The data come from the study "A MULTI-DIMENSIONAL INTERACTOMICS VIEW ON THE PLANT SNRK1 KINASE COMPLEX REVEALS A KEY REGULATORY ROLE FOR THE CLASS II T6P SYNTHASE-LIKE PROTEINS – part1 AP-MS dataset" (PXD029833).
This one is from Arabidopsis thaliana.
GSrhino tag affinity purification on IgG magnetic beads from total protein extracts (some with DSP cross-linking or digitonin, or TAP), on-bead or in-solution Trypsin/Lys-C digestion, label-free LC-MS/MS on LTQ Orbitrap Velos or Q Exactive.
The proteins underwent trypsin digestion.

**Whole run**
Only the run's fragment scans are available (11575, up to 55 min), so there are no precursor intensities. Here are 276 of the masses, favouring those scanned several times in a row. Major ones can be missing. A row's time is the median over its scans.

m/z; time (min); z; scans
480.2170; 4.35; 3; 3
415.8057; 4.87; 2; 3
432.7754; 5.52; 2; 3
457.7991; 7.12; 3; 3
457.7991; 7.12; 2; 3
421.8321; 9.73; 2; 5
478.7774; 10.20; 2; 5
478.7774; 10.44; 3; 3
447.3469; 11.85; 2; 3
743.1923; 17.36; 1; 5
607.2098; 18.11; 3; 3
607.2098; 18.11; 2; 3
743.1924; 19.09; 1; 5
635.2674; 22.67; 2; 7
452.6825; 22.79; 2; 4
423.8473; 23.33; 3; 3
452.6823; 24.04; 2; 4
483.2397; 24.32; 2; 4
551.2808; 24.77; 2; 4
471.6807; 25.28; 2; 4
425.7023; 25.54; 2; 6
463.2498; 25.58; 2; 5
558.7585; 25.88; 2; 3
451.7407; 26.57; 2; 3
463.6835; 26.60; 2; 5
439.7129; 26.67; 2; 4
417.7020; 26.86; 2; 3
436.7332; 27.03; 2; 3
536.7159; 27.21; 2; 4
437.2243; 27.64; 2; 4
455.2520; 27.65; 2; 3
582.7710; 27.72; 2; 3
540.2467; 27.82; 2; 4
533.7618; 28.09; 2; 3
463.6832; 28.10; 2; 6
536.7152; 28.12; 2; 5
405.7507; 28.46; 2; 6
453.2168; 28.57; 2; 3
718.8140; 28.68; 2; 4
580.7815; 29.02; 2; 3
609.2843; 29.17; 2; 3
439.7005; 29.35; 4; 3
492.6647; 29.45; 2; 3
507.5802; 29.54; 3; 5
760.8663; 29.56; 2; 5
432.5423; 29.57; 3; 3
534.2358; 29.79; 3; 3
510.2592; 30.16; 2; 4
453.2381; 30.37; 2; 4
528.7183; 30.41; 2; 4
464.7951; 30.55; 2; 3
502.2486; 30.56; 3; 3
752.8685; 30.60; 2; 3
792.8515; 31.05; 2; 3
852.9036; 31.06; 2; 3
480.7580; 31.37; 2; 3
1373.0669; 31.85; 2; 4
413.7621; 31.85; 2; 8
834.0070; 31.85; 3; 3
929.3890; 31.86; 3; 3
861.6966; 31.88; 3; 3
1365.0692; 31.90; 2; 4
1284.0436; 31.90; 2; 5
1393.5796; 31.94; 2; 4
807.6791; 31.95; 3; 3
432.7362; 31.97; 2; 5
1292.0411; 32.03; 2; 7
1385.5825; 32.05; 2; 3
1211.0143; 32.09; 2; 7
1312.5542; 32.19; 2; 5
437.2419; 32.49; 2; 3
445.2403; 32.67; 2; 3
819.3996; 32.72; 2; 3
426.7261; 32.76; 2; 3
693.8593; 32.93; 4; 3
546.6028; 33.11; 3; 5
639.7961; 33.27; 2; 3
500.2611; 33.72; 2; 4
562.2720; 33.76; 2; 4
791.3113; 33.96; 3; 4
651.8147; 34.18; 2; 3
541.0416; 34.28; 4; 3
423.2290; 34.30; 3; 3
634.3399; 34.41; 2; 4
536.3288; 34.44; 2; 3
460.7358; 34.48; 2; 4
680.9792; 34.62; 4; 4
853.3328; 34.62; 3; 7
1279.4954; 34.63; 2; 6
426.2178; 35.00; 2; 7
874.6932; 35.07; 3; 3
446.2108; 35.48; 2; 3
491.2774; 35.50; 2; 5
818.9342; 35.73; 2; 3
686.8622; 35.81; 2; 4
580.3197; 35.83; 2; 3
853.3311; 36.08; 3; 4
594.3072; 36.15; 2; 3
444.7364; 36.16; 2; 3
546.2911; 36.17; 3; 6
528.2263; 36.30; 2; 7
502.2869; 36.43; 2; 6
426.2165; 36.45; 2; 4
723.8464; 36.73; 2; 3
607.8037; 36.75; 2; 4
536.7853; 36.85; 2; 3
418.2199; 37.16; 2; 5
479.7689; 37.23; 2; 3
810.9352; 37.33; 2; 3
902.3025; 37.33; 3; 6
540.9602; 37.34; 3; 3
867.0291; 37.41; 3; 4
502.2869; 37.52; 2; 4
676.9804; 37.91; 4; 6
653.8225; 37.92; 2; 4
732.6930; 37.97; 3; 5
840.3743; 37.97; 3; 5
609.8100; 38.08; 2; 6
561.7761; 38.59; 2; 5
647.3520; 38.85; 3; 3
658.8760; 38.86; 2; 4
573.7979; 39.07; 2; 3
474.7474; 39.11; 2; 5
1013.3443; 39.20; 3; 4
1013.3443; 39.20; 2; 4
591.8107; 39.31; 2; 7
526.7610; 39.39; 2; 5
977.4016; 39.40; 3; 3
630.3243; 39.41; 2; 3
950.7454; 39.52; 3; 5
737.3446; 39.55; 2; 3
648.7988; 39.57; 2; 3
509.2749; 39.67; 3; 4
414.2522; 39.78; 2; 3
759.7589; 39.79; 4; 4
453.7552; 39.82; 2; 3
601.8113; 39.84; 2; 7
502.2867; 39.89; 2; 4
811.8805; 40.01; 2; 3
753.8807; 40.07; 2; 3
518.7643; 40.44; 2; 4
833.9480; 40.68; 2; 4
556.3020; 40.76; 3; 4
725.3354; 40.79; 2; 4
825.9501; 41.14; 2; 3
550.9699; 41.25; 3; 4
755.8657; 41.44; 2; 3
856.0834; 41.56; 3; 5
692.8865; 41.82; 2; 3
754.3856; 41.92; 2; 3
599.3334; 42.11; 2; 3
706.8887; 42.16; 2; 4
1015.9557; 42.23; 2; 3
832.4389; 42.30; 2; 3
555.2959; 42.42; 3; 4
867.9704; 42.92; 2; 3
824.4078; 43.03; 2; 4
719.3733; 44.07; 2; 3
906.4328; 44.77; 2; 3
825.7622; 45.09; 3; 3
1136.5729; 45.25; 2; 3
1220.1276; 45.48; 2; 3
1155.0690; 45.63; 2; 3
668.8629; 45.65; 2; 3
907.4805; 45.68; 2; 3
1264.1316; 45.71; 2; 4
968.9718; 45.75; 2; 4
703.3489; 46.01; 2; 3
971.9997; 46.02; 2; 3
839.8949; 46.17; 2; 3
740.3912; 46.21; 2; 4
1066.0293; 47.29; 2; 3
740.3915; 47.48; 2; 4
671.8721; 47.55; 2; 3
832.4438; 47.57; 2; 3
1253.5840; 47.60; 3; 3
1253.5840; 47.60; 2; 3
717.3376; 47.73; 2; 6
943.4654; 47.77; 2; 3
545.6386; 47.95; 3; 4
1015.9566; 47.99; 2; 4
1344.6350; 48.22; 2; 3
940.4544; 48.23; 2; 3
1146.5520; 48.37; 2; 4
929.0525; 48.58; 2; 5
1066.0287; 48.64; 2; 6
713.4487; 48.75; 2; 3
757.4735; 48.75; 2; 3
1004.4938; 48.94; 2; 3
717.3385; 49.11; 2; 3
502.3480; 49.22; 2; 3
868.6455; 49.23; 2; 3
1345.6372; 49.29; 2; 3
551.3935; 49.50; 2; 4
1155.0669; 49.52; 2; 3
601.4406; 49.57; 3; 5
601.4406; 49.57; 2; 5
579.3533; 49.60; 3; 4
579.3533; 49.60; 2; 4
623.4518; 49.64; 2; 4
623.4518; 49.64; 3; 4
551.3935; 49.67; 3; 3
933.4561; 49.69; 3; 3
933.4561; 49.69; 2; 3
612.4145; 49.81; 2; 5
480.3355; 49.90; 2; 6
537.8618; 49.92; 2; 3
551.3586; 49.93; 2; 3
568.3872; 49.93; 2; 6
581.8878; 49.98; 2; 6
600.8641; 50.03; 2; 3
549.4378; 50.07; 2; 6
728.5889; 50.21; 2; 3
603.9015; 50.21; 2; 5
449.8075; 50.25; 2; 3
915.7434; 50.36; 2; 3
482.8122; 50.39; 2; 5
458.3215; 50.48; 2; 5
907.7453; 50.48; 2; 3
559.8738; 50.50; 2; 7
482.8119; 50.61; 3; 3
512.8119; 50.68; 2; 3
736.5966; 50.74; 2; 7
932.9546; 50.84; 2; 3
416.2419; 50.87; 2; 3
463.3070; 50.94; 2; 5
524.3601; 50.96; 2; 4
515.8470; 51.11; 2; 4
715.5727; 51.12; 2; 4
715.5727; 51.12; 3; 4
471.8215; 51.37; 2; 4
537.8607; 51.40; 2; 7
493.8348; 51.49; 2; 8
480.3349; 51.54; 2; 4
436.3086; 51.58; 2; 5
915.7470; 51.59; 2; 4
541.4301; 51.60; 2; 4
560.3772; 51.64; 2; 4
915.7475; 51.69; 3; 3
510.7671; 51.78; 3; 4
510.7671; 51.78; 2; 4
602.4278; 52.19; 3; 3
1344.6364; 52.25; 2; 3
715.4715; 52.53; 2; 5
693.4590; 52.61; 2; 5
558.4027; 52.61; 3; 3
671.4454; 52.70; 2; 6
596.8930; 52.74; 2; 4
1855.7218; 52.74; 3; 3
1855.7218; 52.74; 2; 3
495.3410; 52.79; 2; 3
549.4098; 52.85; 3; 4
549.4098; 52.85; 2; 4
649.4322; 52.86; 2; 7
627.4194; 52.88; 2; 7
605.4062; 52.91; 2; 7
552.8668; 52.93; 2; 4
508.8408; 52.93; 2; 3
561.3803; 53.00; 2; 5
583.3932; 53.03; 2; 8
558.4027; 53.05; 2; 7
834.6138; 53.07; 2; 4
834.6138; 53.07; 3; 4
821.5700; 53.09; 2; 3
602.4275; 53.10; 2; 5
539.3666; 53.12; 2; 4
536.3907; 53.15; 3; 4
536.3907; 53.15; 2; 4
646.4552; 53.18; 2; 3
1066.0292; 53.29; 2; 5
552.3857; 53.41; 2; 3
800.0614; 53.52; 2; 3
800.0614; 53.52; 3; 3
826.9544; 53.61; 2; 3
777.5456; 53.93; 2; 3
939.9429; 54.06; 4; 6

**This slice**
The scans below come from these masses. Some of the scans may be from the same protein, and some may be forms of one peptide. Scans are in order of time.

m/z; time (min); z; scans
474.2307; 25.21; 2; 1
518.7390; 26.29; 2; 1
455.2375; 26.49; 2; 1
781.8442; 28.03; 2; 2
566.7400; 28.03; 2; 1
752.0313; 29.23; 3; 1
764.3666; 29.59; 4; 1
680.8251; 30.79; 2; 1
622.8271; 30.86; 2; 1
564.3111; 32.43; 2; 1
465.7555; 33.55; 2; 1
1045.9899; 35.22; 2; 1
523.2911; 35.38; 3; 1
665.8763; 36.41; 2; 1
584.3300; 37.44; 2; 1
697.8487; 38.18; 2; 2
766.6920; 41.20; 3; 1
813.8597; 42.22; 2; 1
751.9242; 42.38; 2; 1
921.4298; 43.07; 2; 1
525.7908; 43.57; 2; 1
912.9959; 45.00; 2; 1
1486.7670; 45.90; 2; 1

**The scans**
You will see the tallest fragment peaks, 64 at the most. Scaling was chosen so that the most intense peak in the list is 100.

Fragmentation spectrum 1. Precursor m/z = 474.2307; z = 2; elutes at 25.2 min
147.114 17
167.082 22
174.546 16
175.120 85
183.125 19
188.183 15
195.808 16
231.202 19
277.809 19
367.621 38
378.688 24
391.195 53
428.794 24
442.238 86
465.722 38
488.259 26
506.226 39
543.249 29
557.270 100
Top hit: RAVDDSER (confidence 90%)
From: AAA-type ATPase family protein (At1g24290, O48696)
Fragment matches: y1 175.12, y3 391.20, y4 506.23, b4 442.24, b5 557.27, precursor-NH3++ 465.72

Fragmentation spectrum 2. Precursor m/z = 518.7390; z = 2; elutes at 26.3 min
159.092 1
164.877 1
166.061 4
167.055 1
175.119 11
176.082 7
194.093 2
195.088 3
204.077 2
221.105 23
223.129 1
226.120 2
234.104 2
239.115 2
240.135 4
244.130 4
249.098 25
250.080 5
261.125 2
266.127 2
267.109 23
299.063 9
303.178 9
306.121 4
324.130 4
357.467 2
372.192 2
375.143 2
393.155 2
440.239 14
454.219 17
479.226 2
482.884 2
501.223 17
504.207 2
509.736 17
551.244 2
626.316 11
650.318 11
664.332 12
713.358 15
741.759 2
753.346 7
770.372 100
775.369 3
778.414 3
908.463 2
Top hit: EHGSWHQR (confidence 99%)
From: a variant or close relative of Protein MODIFIER OF SNC1 1 (MOS1, Q9SB63)
Fragment matches: y1 175.12, y2 303.18, y3 440.24, y4 626.32, y5 713.36, y6 770.37, y7++ 454.22, b2 267.11, b3 324.13, y6-NH3 753.35, b2-H2O 249.10, b3-H2O 306.12, b4-H2O 393.16, a2 239.12, precursor-H2O++ 509.74, int. HG 195.09, int. HQ 266.13, Imm-W 159.09

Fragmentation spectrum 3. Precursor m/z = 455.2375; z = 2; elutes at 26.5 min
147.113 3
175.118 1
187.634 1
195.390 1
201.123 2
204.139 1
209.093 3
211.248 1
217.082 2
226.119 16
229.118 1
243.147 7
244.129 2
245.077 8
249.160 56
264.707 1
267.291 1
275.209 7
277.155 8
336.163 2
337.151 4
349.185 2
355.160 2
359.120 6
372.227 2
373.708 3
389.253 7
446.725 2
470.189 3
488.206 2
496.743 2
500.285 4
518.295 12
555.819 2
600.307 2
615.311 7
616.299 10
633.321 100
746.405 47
Top hit: YLDENKK (confidence 99%)
From: GRF1-interacting factor 3 (GIF3, Q93VH6) (or a close relative)
Fragment matches: y1 147.11, y2 275.21, y3 389.25, y4 518.30, y5 633.32, y6 746.41, y6++ 373.71, b2 277.16, y3-NH3 372.23, y4-H2O 500.29, y5-H2O 615.31, y5-NH3 616.30, a2 249.16, precursor-NH3++ 446.73, int. LD-CO 201.12, int. DE-CO 217.08, int. LD 229.12, int. NK 243.15, int. DE 245.08, int. DEN 359.12

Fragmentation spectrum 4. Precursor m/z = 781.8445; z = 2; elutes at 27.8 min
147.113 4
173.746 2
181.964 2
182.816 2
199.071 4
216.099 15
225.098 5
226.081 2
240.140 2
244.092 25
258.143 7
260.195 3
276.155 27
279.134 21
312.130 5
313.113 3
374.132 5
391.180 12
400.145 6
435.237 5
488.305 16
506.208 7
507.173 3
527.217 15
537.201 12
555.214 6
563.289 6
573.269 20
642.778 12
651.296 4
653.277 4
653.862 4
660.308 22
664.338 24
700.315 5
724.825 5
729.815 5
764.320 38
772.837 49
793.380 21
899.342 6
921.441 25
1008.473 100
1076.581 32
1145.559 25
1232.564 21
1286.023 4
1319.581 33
Top hit: NESSHSQETQRPY (confidence 99%)
From: Protein MODIFIER OF SNC1 1 (MOS1, Q9SB63)
Fragment matches: y2 279.13, y3 435.24, y4 563.29, y5 664.34, y6 793.38, y7 921.44, y8 1008.47, y9++ 573.27, y10 1232.56, y11 1319.58, y11++ 660.31, y12++ 724.83, b2 244.09, b5 555.21, b8 899.34, b11++ 642.78, y11-H2O++ 651.30, b2-H2O 226.08, b3-H2O 313.11, b4-H2O 400.15, b5-H2O 537.20, a2 216.10, a5 527.22, precursor-H2O++ 772.84, int. SH 225.10, int. SSH 312.13

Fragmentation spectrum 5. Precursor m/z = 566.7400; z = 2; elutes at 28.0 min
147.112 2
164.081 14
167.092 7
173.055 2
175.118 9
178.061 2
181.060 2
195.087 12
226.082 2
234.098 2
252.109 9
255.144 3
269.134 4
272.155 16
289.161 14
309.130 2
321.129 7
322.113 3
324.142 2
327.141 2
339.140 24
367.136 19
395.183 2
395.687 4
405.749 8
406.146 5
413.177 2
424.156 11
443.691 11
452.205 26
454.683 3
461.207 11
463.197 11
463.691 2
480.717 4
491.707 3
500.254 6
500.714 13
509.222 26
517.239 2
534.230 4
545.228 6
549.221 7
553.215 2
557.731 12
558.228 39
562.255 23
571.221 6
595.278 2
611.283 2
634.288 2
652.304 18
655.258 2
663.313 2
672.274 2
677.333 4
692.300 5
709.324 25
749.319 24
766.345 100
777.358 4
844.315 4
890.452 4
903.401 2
Top hit: N[Deamidated]GGHGFTGDRN (confidence 99%)
From: Protein MODIFIER OF SNC1 1 (MOS1, Q9SB63)
Fragment matches: y2 289.16, y4 461.21, y5 562.26, y6 709.32, y7 766.35, y8 903.40, y8++ 452.21, y9++ 480.72, y10++ 509.22, b2 173.06, b4 367.14, b5 424.16, b6 571.22, b7 672.27, b9 844.32, b10++ 500.71, y5-NH3 545.23, y6-NH3 692.30, y7-NH3 749.32, y8-NH3++ 443.69, b5-H2O 406.15, b6-H2O 553.22, b10-H2O++ 491.71, a4 339.14, precursor-H2O++ 557.73, precursor-NH3++ 558.23, int. GH-CO 167.09, int. GH 195.09, int. GGH 252.11, int. GGHG 309.13

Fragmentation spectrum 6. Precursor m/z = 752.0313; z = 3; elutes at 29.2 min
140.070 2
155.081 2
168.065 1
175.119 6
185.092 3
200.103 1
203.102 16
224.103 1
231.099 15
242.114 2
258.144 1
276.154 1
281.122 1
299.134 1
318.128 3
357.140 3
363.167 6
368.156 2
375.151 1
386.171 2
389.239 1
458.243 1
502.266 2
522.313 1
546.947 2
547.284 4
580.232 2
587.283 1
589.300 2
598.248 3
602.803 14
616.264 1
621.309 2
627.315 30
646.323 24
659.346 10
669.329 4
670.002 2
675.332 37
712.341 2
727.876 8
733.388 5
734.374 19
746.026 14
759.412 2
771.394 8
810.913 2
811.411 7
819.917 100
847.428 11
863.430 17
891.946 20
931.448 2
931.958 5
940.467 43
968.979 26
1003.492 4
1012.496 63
Top hit: TESGPGSPSHLSNRPSSGGSVTR (confidence 99%)
From: Protein MODIFIER OF SNC1 1 (MOS1, Q9SB63)
Fragment matches: y1 175.12, y9 847.43, y10++ 502.27, y12++ 602.80, y13++ 659.35, y14++ 727.88, y15++ 771.39, y16++ 819.92, y17++ 863.43, y18++ 891.95, y19++ 940.47, y20++ 968.98, y21++ 1012.50, y21+++ 675.33, b2 231.10, b3 318.13, b4 375.15, b7 616.26, y7-NH3 646.32, y16-H2O++ 810.91, y16-NH3++ 811.41, y19-NH3++ 931.96, y21-H2O++ 1003.49, b4-H2O 357.14, b7-H2O 598.25, a2 203.10, precursor-H2O+++ 746.03, int. GP 155.08, int. SP 185.09, int. SGP-H2O 224.10, int. SGP 242.11, int. SGPG 299.13

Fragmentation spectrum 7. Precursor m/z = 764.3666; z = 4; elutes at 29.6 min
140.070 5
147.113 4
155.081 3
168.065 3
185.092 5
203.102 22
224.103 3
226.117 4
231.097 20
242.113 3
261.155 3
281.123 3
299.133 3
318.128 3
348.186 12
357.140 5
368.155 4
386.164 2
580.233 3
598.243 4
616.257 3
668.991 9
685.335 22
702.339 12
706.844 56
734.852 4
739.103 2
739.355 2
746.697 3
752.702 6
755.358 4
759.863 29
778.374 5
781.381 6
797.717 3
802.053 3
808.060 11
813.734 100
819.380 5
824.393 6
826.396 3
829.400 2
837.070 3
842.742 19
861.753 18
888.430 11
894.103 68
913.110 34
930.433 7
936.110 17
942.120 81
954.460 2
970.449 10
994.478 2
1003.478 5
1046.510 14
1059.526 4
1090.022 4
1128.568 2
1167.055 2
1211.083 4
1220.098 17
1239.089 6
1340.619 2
Against scan 6, this peptide measures about 800.37 Da heavier. The peaks in common include scan 6's b2, b3 and b7. Shifted by that mass, divided by the ion's charge: that scan's y13++ to 1059.53 (y21++ here), y16++ to 1220.10 (y24++ here), y21+++ to 942.12 (y29+++ here).
Top hit: TESGPGSPSHLSNRPSSGGSVTRPSTADSNK (confidence 99%)
From: Protein MODIFIER OF SNC1 1 (MOS1, Q9SB63)
Fragment matches: y1 147.11, y2 261.16, y3 348.19, y8 819.38, y17++ 824.39, y20+++ 668.99, y21++ 1059.53, y23+++ 781.38, y24++ 1220.10, y24+++ 813.73, y25+++ 842.74, y26+++ 861.75, y27+++ 894.10, y28+++ 913.11, y29+++ 942.12, y29++++ 706.84, y30++++ 739.10, b2 231.10, b3 318.13, b7 616.26, b24++ 1167.06, b24+++ 778.37, y20-NH3++ 994.48, y24-H2O++ 1211.08, b4-H2O 357.14, b7-H2O 598.24, a2 203.10, precursor-H2O++++ 759.86, int. GP 155.08, int. SP 185.09, int. SGP-H2O 224.10, int. SGP 242.11, int. SGPG 299.13, int. PSSGG 386.16, y30++++ iso1 739.36

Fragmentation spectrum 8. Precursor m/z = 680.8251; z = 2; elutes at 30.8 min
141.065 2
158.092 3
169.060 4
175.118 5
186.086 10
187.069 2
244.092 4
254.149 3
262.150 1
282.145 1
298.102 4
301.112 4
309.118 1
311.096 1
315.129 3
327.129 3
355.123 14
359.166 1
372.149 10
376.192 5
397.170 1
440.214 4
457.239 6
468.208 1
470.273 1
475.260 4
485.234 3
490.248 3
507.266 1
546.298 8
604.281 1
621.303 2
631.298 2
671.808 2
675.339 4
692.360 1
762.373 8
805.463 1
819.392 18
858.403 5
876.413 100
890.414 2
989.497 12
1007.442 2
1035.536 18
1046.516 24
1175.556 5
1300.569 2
Top hit: ANEGIGGSEAVNSR (confidence 99%)
From: TRF2/HOY1 PH-like domain-containing protein (AXX17_At4g35270, A0A178V6Z0)
Fragment matches: y1 175.12, y2 262.15, y3 376.19, y4 475.26, y5 546.30, y6 675.34, y7 762.37, y8 819.39, y9 876.41, y10 989.50, y11 1046.52, y12 1175.56, b2 186.09, b3 315.13, b4 372.15, b5 485.23, y3-NH3 359.17, y9-H2O 858.40, b2-NH3 169.06, b3-NH3 298.10, b4-NH3 355.12, b5-NH3 468.21, a2 158.09, a5 457.24, int. EG 187.07, int. NE 244.09, int. NEG 301.11

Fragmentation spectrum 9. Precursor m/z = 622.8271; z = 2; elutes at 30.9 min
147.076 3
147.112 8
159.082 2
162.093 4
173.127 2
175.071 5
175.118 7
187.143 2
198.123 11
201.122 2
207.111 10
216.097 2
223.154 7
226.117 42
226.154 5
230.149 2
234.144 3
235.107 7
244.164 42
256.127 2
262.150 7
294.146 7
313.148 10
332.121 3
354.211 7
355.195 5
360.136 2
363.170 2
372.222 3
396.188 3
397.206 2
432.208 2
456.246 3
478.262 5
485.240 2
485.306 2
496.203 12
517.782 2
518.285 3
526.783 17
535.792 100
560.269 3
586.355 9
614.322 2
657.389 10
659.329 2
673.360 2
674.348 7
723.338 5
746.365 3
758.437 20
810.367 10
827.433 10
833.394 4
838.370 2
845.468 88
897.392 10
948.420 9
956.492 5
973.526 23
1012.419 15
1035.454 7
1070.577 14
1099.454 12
Top hit: SSPQSTATLQPK (confidence 99%)
From: AAA-type ATPase family protein (At1g24290, O48696)
Fragment matches: y1 147.11, y2 244.16, y3 372.22, y4 485.31, y5 586.36, y6 657.39, y7 758.44, y8 845.47, y9 973.53, y10 1070.58, y10++ 535.79, b2 175.07, y2-H2O 226.15, y3-H2O 354.21, y3-NH3 355.20, y9-NH3 956.49, y9-H2O++ 478.26, y10-H2O++ 526.78, a2 147.08, int. PQ-CO 198.12, int. QS 216.10, int. PQ 226.12, int. SPQ 313.15
Probably mixed in: FSDSSVQSDM[Oxidation]K, 2+, precursor 623.77. Ions: b2 235.11, y2 294.15, y4 496.20, y7 810.37, y8 897.39, y9 1012.42, y10 1099.45

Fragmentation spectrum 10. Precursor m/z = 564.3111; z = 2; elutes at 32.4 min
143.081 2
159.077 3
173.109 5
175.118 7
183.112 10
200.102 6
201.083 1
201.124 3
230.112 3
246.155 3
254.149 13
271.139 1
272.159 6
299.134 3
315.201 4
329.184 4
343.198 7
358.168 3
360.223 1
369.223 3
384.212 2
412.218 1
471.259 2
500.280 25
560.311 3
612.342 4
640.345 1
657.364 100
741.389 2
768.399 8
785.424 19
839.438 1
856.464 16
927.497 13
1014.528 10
Top hit: LSAAQPSNIAR (confidence 99%)
From: SNW/SKI-interacting protein (SKIP, O80653)
Fragment matches: y1 175.12, y2 246.16, y5 560.31, y6 657.36, y6++ 329.18, y7 785.42, y8 856.46, y9 927.50, y10 1014.53, b2 201.12, b3 272.16, b4 343.20, b5 471.26, y6-NH3 640.35, y7-NH3 768.40, y7-H2O++ 384.21, y8-NH3 839.44, b2-H2O 183.11, b3-H2O 254.15, a4 315.20, int. AA 143.08, int. SA 159.08, int. AQ 200.10, int. SAA 230.11, int. AAQ 271.14, int. PSN 299.13, int. SAAQ 358.17, int. PSNI 412.22

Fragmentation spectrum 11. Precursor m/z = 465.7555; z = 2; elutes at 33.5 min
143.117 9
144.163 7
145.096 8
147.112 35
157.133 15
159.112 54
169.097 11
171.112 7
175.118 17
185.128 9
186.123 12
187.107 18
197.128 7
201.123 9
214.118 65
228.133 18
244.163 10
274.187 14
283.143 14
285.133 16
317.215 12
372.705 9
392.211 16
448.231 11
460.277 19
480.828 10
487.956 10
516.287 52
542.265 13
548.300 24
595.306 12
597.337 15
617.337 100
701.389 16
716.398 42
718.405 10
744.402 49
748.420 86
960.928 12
Top hit: SVFHAIEK (confidence 95%)
From: Midasin (MDN1, A0A1P8AUY4)
Fragment matches: y1 147.11, y4 460.28, y5 597.34, y6 744.40, y6++ 372.71, b2 187.11, b5 542.27, b2-H2O 169.10, a2 159.11

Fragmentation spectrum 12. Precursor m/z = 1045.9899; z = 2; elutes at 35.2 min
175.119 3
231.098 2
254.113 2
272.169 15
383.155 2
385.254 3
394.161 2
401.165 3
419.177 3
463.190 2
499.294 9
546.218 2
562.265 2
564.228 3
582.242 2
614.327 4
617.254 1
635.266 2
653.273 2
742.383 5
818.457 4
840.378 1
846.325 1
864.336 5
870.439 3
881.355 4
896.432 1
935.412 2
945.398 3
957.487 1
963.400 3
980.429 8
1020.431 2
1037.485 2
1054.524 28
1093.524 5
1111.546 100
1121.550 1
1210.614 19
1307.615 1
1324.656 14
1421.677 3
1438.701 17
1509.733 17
Top hit: TSTEYANNVGPSQQDNLPR (confidence 99%)
From: Protein MODIFIER OF SNC1 1 (MOS1, Q9SB63)
Fragment matches: y1 175.12, y2 272.17, y3 385.25, y4 499.29, y5 614.33, y6 742.38, y7 870.44, y9 1054.52, y10 1111.55, y11 1210.61, y12 1324.66, y13 1438.70, y14 1509.73, b4 419.18, b5 582.24, b6 653.27, b8 881.36, b9 980.43, y10-H2O 1093.52, y12-NH3 1307.62, y13-NH3 1421.68, b4-H2O 401.17, b5-H2O 564.23, b6-H2O 635.27, b8-NH3 864.34, b9-NH3 963.40, b10-NH3 1020.43, precursor-NH3++ 1037.49, int. TE 231.10, int. TEY 394.16, int. YANN 463.19

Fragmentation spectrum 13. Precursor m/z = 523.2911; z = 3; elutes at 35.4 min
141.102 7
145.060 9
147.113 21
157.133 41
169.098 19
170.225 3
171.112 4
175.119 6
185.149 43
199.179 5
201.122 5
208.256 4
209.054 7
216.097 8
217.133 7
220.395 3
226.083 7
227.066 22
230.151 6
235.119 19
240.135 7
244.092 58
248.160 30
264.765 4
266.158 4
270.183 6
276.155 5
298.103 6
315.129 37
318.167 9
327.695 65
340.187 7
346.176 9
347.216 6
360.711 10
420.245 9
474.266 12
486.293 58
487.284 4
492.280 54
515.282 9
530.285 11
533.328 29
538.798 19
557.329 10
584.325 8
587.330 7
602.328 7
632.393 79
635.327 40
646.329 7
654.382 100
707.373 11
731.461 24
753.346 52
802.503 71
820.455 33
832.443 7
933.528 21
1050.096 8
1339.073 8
Top hit: SGQKPHLLSQPFTK (confidence 99%)
From: FCS-Like Zinc finger 10 (FLZ10, Q9LYE4)
Fragment matches: y1 147.11, y2 248.16, y4 492.28, y6 707.37, y7 820.46, y8 933.53, y10++ 584.33, b2 145.06, b6 635.33, b6++ 318.17, b10++ 538.80, b11++ 587.33, y2-H2O 230.15, y4-H2O 474.27, y5-H2O 602.33, b10-NH3++ 530.29, int. PFT 346.18

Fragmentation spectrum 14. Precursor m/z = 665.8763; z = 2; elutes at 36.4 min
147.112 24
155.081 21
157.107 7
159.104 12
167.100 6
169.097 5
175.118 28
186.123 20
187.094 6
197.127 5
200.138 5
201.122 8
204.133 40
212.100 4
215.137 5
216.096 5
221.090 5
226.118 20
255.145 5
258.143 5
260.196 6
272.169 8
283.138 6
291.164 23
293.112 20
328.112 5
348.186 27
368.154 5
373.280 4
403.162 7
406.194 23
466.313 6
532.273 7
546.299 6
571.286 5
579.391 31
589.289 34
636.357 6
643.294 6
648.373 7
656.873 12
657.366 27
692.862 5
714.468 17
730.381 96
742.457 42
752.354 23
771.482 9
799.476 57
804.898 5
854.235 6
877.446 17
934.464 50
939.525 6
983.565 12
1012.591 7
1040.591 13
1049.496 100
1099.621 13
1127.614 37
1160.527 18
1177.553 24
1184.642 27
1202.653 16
Top hit: RPVLLYGPSGSGK (confidence 99%)
From: Midasin (MDN1, A0A1P8AUY4)
Fragment matches: y1 147.11, y2 204.13, y3 291.16, y4 348.19, y6 532.27, y7 589.29, y8 752.35, b4 466.31, b5 579.39, b6 742.46, b7 799.48, b9 983.57, b10 1040.59, b11 1127.61, b12 1184.64, y2-H2O 186.12, y7-H2O 571.29, a7 771.48, a10 1012.59, a11 1099.62, precursor-H2O++ 656.87, precursor-NH3++ 657.37, int. GP 155.08, int. PV 197.13, int. YG 221.09

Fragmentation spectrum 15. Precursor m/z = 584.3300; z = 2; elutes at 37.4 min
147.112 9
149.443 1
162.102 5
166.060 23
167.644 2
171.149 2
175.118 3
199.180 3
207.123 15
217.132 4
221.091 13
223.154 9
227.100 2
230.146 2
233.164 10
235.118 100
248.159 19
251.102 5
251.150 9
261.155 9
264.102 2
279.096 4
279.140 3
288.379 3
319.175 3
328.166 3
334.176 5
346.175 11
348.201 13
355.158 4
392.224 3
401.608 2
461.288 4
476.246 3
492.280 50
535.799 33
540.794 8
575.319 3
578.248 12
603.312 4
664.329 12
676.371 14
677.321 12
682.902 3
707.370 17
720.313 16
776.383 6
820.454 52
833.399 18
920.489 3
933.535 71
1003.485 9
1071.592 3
Relative to scan 13, the neutral mass is about 400.21 Da lighter. Recurring here: that scan's y1, y2, y4, y6, y7 and y8. Moved by the same mass: scan 13's b6 to 235.12 (b2 here).
Top hit: PHLLSQPFTK (confidence 99%)
From: FCS-Like Zinc finger 10 (FLZ10, Q9LYE4)
Fragment matches: y1 147.11, y2 248.16, y4 492.28, y6 707.37, y7 820.45, y8 933.54, y9++ 535.80, b2 235.12, b3 348.20, b4 461.29, b6 676.37, b8 920.49, y2-H2O 230.15, y5-NH3 603.31, a2 207.12, precursor-H2O++ 575.32, int. HL-CO 223.15, int. HL 251.15, int. PFT-H2O 328.17, int. PFT 346.18

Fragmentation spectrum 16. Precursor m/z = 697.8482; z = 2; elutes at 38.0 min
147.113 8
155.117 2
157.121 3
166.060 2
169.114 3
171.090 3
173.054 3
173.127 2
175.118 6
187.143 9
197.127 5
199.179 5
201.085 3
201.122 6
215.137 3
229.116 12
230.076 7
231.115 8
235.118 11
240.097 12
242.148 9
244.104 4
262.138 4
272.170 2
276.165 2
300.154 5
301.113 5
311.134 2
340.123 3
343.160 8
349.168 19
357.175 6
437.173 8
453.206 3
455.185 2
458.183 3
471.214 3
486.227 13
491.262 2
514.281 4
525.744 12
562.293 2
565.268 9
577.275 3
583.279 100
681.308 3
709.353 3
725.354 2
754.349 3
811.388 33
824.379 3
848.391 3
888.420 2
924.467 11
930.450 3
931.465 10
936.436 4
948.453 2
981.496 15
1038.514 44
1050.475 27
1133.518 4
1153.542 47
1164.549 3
Top hit: GALDGGLDIPHSDK (confidence 99%)
From: Large ribosomal subunit protein uL18z (RPL5A, Q8LBI1) (or a close relative)
Fragment matches: y1 147.11, y2 262.14, y3 349.17, y4 486.23, y5 583.28, y7 811.39, y8 924.47, y9 981.50, y10 1038.51, y11 1153.54, y11++ 577.28, b3 242.15, b4 357.18, b6 471.21, y5-H2O 565.27, b6-H2O 453.21, b8-H2O 681.31, int. DG 173.05, int. LD-CO 201.12, int. LD 229.12, int. DGG 230.08, int. PH 235.12, int. ALD 300.15, int. HSD 340.12, int. LDGG 343.16, int. PHSD 437.17

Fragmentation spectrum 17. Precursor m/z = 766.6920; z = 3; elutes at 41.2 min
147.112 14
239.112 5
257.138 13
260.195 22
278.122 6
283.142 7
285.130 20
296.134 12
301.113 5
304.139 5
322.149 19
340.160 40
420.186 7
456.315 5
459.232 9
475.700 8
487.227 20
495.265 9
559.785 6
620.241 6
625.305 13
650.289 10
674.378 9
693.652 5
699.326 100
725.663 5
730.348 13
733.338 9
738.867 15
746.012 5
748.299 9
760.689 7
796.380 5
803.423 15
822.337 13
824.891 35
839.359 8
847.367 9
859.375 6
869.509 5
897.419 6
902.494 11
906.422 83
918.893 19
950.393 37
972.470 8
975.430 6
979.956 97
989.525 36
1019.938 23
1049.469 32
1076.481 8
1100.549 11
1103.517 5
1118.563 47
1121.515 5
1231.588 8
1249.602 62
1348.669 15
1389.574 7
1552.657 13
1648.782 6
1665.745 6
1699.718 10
Top hit: TTHFYGDQVMESVEREELK (confidence 99%)
From: FCS-Like Zinc finger 10 (FLZ10, Q9LYE4)
Fragment matches: y1 147.11, y2 260.20, y5 674.38, y6 803.42, y7 902.49, y8 989.53, y8++ 495.27, y9 1118.56, y9++ 559.79, y10 1249.60, y10++ 625.31, y11 1348.67, y12++ 738.87, y13++ 796.38, y14 1648.78, y14++ 824.89, y15++ 906.42, y16++ 979.96, y17+++ 699.33, b3 340.16, b4 487.23, b5 650.29, b7 822.34, b8 950.39, b8++ 475.70, b9 1049.47, b17++ 1019.94, b18++ 1076.48, y9-H2O 1100.55, y10-H2O 1231.59, y12-NH3++ 730.35, y15-H2O++ 897.42, b3-H2O 322.15, a4 459.23, precursor-H2O+++ 760.69, int. TH 239.11, int. GDQ 301.11

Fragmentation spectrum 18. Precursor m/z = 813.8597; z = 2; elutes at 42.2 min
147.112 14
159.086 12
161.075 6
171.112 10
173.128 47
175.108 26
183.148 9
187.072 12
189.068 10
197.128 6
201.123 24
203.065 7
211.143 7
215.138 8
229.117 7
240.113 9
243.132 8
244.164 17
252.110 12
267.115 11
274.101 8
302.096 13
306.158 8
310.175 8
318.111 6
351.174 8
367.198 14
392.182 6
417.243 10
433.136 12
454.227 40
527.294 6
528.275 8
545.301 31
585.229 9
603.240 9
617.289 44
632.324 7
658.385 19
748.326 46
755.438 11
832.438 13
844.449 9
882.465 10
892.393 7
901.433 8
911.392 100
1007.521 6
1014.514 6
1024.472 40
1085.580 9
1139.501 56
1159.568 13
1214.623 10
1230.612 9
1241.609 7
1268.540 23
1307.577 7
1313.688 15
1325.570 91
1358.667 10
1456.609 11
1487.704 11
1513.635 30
Top hit: LGMGEDIYMYSGYK (confidence 99%)
From: FCS-Like Zinc finger 10 (FLZ10, Q9LYE4)
Fragment matches: y1 147.11, y2 310.18, y3 367.20, y4 454.23, y5 617.29, y6 748.33, y7 911.39, y8 1024.47, y9 1139.50, y10 1268.54, y11 1325.57, y12 1456.61, y13 1513.64, b2 171.11, b6 603.24, b6-H2O 585.23, int. GM-CO 161.08, int. GE 187.07, int. GM 189.07, int. DI-CO 201.12, int. DI 229.12, int. GED 302.10, int. MGE 318.11, int. DIY 392.18, int. MGED 433.14

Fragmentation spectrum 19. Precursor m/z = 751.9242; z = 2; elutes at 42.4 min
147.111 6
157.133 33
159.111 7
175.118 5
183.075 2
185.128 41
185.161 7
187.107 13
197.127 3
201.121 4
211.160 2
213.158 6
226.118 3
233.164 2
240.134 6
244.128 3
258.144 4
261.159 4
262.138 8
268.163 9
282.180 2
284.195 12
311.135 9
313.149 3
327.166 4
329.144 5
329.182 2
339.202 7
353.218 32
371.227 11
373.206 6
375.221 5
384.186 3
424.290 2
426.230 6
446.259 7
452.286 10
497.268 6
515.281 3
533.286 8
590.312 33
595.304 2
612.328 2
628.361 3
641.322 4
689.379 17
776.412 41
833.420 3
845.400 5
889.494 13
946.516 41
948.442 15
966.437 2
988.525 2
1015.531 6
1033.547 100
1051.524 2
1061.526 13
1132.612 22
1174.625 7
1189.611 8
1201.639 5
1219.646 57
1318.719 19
Top hit: AIVSVSGLSVGSALDK (confidence 99%)
From: Pentatricopeptide repeat-containing protein At1g15480, mitochondrial (At1g15480, Q9XI21)
Fragment matches: y1 147.11, y2 262.14, y3 375.22, y4 446.26, y5 533.29, y6 590.31, y7 689.38, y8 776.41, y9 889.49, y10 946.52, y11 1033.55, y12 1132.61, y13 1219.65, y14 1318.72, b2 185.13, b3 284.20, b4 371.23, y2-H2O 244.13, y5-H2O 515.28, y11-H2O 1015.53, y13-H2O 1201.64, b4-H2O 353.22, b5-H2O 452.29, a2 157.13, int. VS-CO 159.11, int. VS 187.11, int. LS 201.12, int. IV 213.16, int. SGL-H2O 240.13, int. SGL 258.14, int. GSAL 329.18, int. VSVS 373.21

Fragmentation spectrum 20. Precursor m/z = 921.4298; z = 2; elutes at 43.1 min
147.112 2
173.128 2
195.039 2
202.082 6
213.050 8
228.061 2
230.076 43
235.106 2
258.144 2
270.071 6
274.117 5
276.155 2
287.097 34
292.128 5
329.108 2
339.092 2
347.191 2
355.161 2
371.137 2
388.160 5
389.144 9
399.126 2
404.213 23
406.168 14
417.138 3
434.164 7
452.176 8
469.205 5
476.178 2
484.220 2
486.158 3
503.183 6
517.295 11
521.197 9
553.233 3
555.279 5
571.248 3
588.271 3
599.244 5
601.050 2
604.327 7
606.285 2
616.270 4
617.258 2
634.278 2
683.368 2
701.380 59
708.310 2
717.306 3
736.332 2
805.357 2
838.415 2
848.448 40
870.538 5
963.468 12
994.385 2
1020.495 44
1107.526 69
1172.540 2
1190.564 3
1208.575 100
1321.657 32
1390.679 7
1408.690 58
Top hit: NDGFSLTSGDFPSLGAEK (confidence 99%)
From: Protein MODIFIER OF SNC1 1 (MOS1, Q9SB63)
Fragment matches: y1 147.11, y2 276.16, y3 347.19, y4 404.21, y5 517.30, y6 604.33, y7 701.38, y8 848.45, y9 963.47, y10 1020.50, y11 1107.53, y12 1208.58, y13 1321.66, y14 1408.69, b2 230.08, b3 287.10, b4 434.16, b5 521.20, b6 634.28, y2-H2O 258.14, y7-H2O 683.37, y12-H2O 1190.56, y14-H2O 1390.68, b2-NH3 213.05, b3-NH3 270.07, b4-NH3 417.14, b5-H2O 503.18, b6-H2O 616.27, b6-NH3 617.26, a2 202.08, a4 406.17, a6 606.29, int. FS 235.11, int. GFS-H2O 274.12, int. GFS 292.13

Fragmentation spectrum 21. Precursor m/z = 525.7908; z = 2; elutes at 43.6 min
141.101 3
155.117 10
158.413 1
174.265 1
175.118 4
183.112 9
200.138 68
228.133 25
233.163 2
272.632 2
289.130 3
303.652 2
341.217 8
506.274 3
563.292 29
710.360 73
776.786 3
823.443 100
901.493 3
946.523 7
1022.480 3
Top hit: NIIFGSLMR (confidence 99%)
From: FCS-Like Zinc finger 10 (FLZ10, Q9LYE4)
Fragment matches: y1 175.12, y4 506.27, y5 563.29, y6 710.36, y7 823.44, b2 228.13, b3 341.22, y2-NH3 289.13, a2 200.14

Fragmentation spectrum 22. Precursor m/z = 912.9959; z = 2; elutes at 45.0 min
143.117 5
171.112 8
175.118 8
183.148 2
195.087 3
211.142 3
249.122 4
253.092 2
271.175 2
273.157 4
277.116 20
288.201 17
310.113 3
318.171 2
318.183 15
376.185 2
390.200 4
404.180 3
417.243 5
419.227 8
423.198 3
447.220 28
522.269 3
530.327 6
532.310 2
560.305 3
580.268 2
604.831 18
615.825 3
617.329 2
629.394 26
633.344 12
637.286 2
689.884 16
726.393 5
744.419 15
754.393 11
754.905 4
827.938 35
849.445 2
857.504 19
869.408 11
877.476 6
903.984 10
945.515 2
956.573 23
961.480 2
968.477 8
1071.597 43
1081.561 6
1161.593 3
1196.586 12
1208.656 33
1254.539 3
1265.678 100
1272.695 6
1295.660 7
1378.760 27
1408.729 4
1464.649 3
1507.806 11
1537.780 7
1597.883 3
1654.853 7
Top hit: AVFEIGHDVIDVLELR (confidence 99%)
From: FCS-Like Zinc finger 10 (FLZ10, Q9LYE4)
Fragment matches: y1 175.12, y2 288.20, y3 417.24, y4 530.33, y5 629.39, y6 744.42, y7 857.50, y8 956.57, y9 1071.60, y10 1208.66, y10++ 604.83, y11 1265.68, y11++ 633.34, y12 1378.76, y12++ 689.88, y13 1507.81, y14++ 827.94, y15++ 877.48, b2 171.11, b4 447.22, b5 560.31, b6 617.33, b8 869.41, b9 968.48, b10 1081.56, b11 1196.59, b12 1295.66, b13 1408.73, b14 1537.78, y2-NH3 271.18, a2 143.12, a4 419.23, a5 532.31, precursor-H2O++ 903.98, int. GH 195.09, int. FE-CO 249.12, int. HD 253.09, int. FE 277.12, int. GHD 310.11, int. VFE 376.19, int. FEI 390.20, int. IGHD 423.20

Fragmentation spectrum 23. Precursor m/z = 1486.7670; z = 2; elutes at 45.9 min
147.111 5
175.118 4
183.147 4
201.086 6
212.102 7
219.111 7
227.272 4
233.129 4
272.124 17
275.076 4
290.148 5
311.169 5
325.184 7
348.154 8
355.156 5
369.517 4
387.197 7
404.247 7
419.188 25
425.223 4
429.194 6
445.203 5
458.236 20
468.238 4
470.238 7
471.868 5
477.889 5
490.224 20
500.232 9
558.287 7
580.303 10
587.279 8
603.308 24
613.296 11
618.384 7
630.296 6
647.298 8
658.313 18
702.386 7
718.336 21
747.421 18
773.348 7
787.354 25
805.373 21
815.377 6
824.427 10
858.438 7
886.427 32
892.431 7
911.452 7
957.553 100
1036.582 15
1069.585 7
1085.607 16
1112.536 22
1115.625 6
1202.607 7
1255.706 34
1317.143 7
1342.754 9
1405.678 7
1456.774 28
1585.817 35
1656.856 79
Top hit: AFAEALDSVPMALAENSGLQPIETLSAVK (confidence 99%)
From: T-complex protein 1 subunit epsilon (CCT5, O04450)
Fragment matches: y1 147.11, y4 404.25, y6 618.38, y7 747.42, y9 957.55, y10 1085.61, y12 1255.71, y13 1342.75, y14 1456.77, y15 1585.82, y16 1656.86, b2 219.11, b3 290.15, b4 419.19, b5 490.22, b6 603.31, b7 718.34, b8 805.37, b8-H2O 787.35, b9-H2O 886.43, int. AE 201.09, int. AEA 272.12, int. FAE 348.15, int. EALD 429.19, int. QPIE 468.24, int. PMALAE 613.30

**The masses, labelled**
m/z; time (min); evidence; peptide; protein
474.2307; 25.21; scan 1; RAVDDSER; AAA-type ATPase family protein (O48696)
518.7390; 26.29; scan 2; EHGSWHQR; a variant or close relative of MOS1
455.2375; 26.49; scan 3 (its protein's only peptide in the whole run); YLDENKK; GIF3 (or a close relative) (rests on one peptide)
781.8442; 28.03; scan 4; NESSHSQETQRPY; MOS1
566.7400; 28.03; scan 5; N[Deamidated]GGHGFTGDRN; MOS1
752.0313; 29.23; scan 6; TESGPGSPSHLSNRPSSGGSVTR; MOS1
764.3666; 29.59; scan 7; TESGPGSPSHLSNRPSSGGSVTRPSTADSNK; MOS1
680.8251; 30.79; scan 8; ANEGIGGSEAVNSR; TRF2/HOY1 PH-like domain-containing protein (A0A178V6Z0)
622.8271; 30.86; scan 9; SSPQSTATLQPK; AAA-type ATPase family protein (O48696)
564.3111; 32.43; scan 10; LSAAQPSNIAR; SKIP
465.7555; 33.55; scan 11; SVFHAIEK; MDN1
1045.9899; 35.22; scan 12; TSTEYANNVGPSQQDNLPR; MOS1
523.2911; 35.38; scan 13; SGQKPHLLSQPFTK; FLZ10
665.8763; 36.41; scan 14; RPVLLYGPSGSGK; MDN1
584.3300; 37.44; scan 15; PHLLSQPFTK; FLZ10
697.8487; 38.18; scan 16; GALDGGLDIPHSDK; RPL5A (or a close relative)
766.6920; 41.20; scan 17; TTHFYGDQVMESVEREELK; FLZ10
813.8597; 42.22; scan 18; LGMGEDIYMYSGYK; FLZ10
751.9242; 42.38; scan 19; AIVSVSGLSVGSALDK; At1g15480
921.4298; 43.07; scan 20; NDGFSLTSGDFPSLGAEK; MOS1
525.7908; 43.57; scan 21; NIIFGSLMR; FLZ10
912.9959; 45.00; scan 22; AVFEIGHDVIDVLELR; FLZ10
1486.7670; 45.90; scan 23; AFAEALDSVPMALAENSGLQPIETLSAVK; CCT5

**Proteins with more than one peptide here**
- Scans 1 and 9: 2 peptides of AAA-type ATPase family protein (At1g24290, O48696). These scans cover residues 38-49 and 268-275 of its 525 residues.
- Scans 2, 4, 5, 6, 7, 12 and 20: 7 peptides of Protein MODIFIER OF SNC1 1 (MOS1, Q9SB63) or of its close relatives.
- Scans 11 and 14: 2 peptides of Midasin (MDN1, A0A1P8AUY4). These scans cover residues 354-366 and 3144-3151 of its 5400 residues.
- Scans 13, 15, 17, 18, 21 and 22: 6 peptides of FCS-Like Zinc finger 10 (FLZ10, Q9LYE4). These scans cover residues 115-137, 148-163, 222-240 and 282-295 of its 344 residues.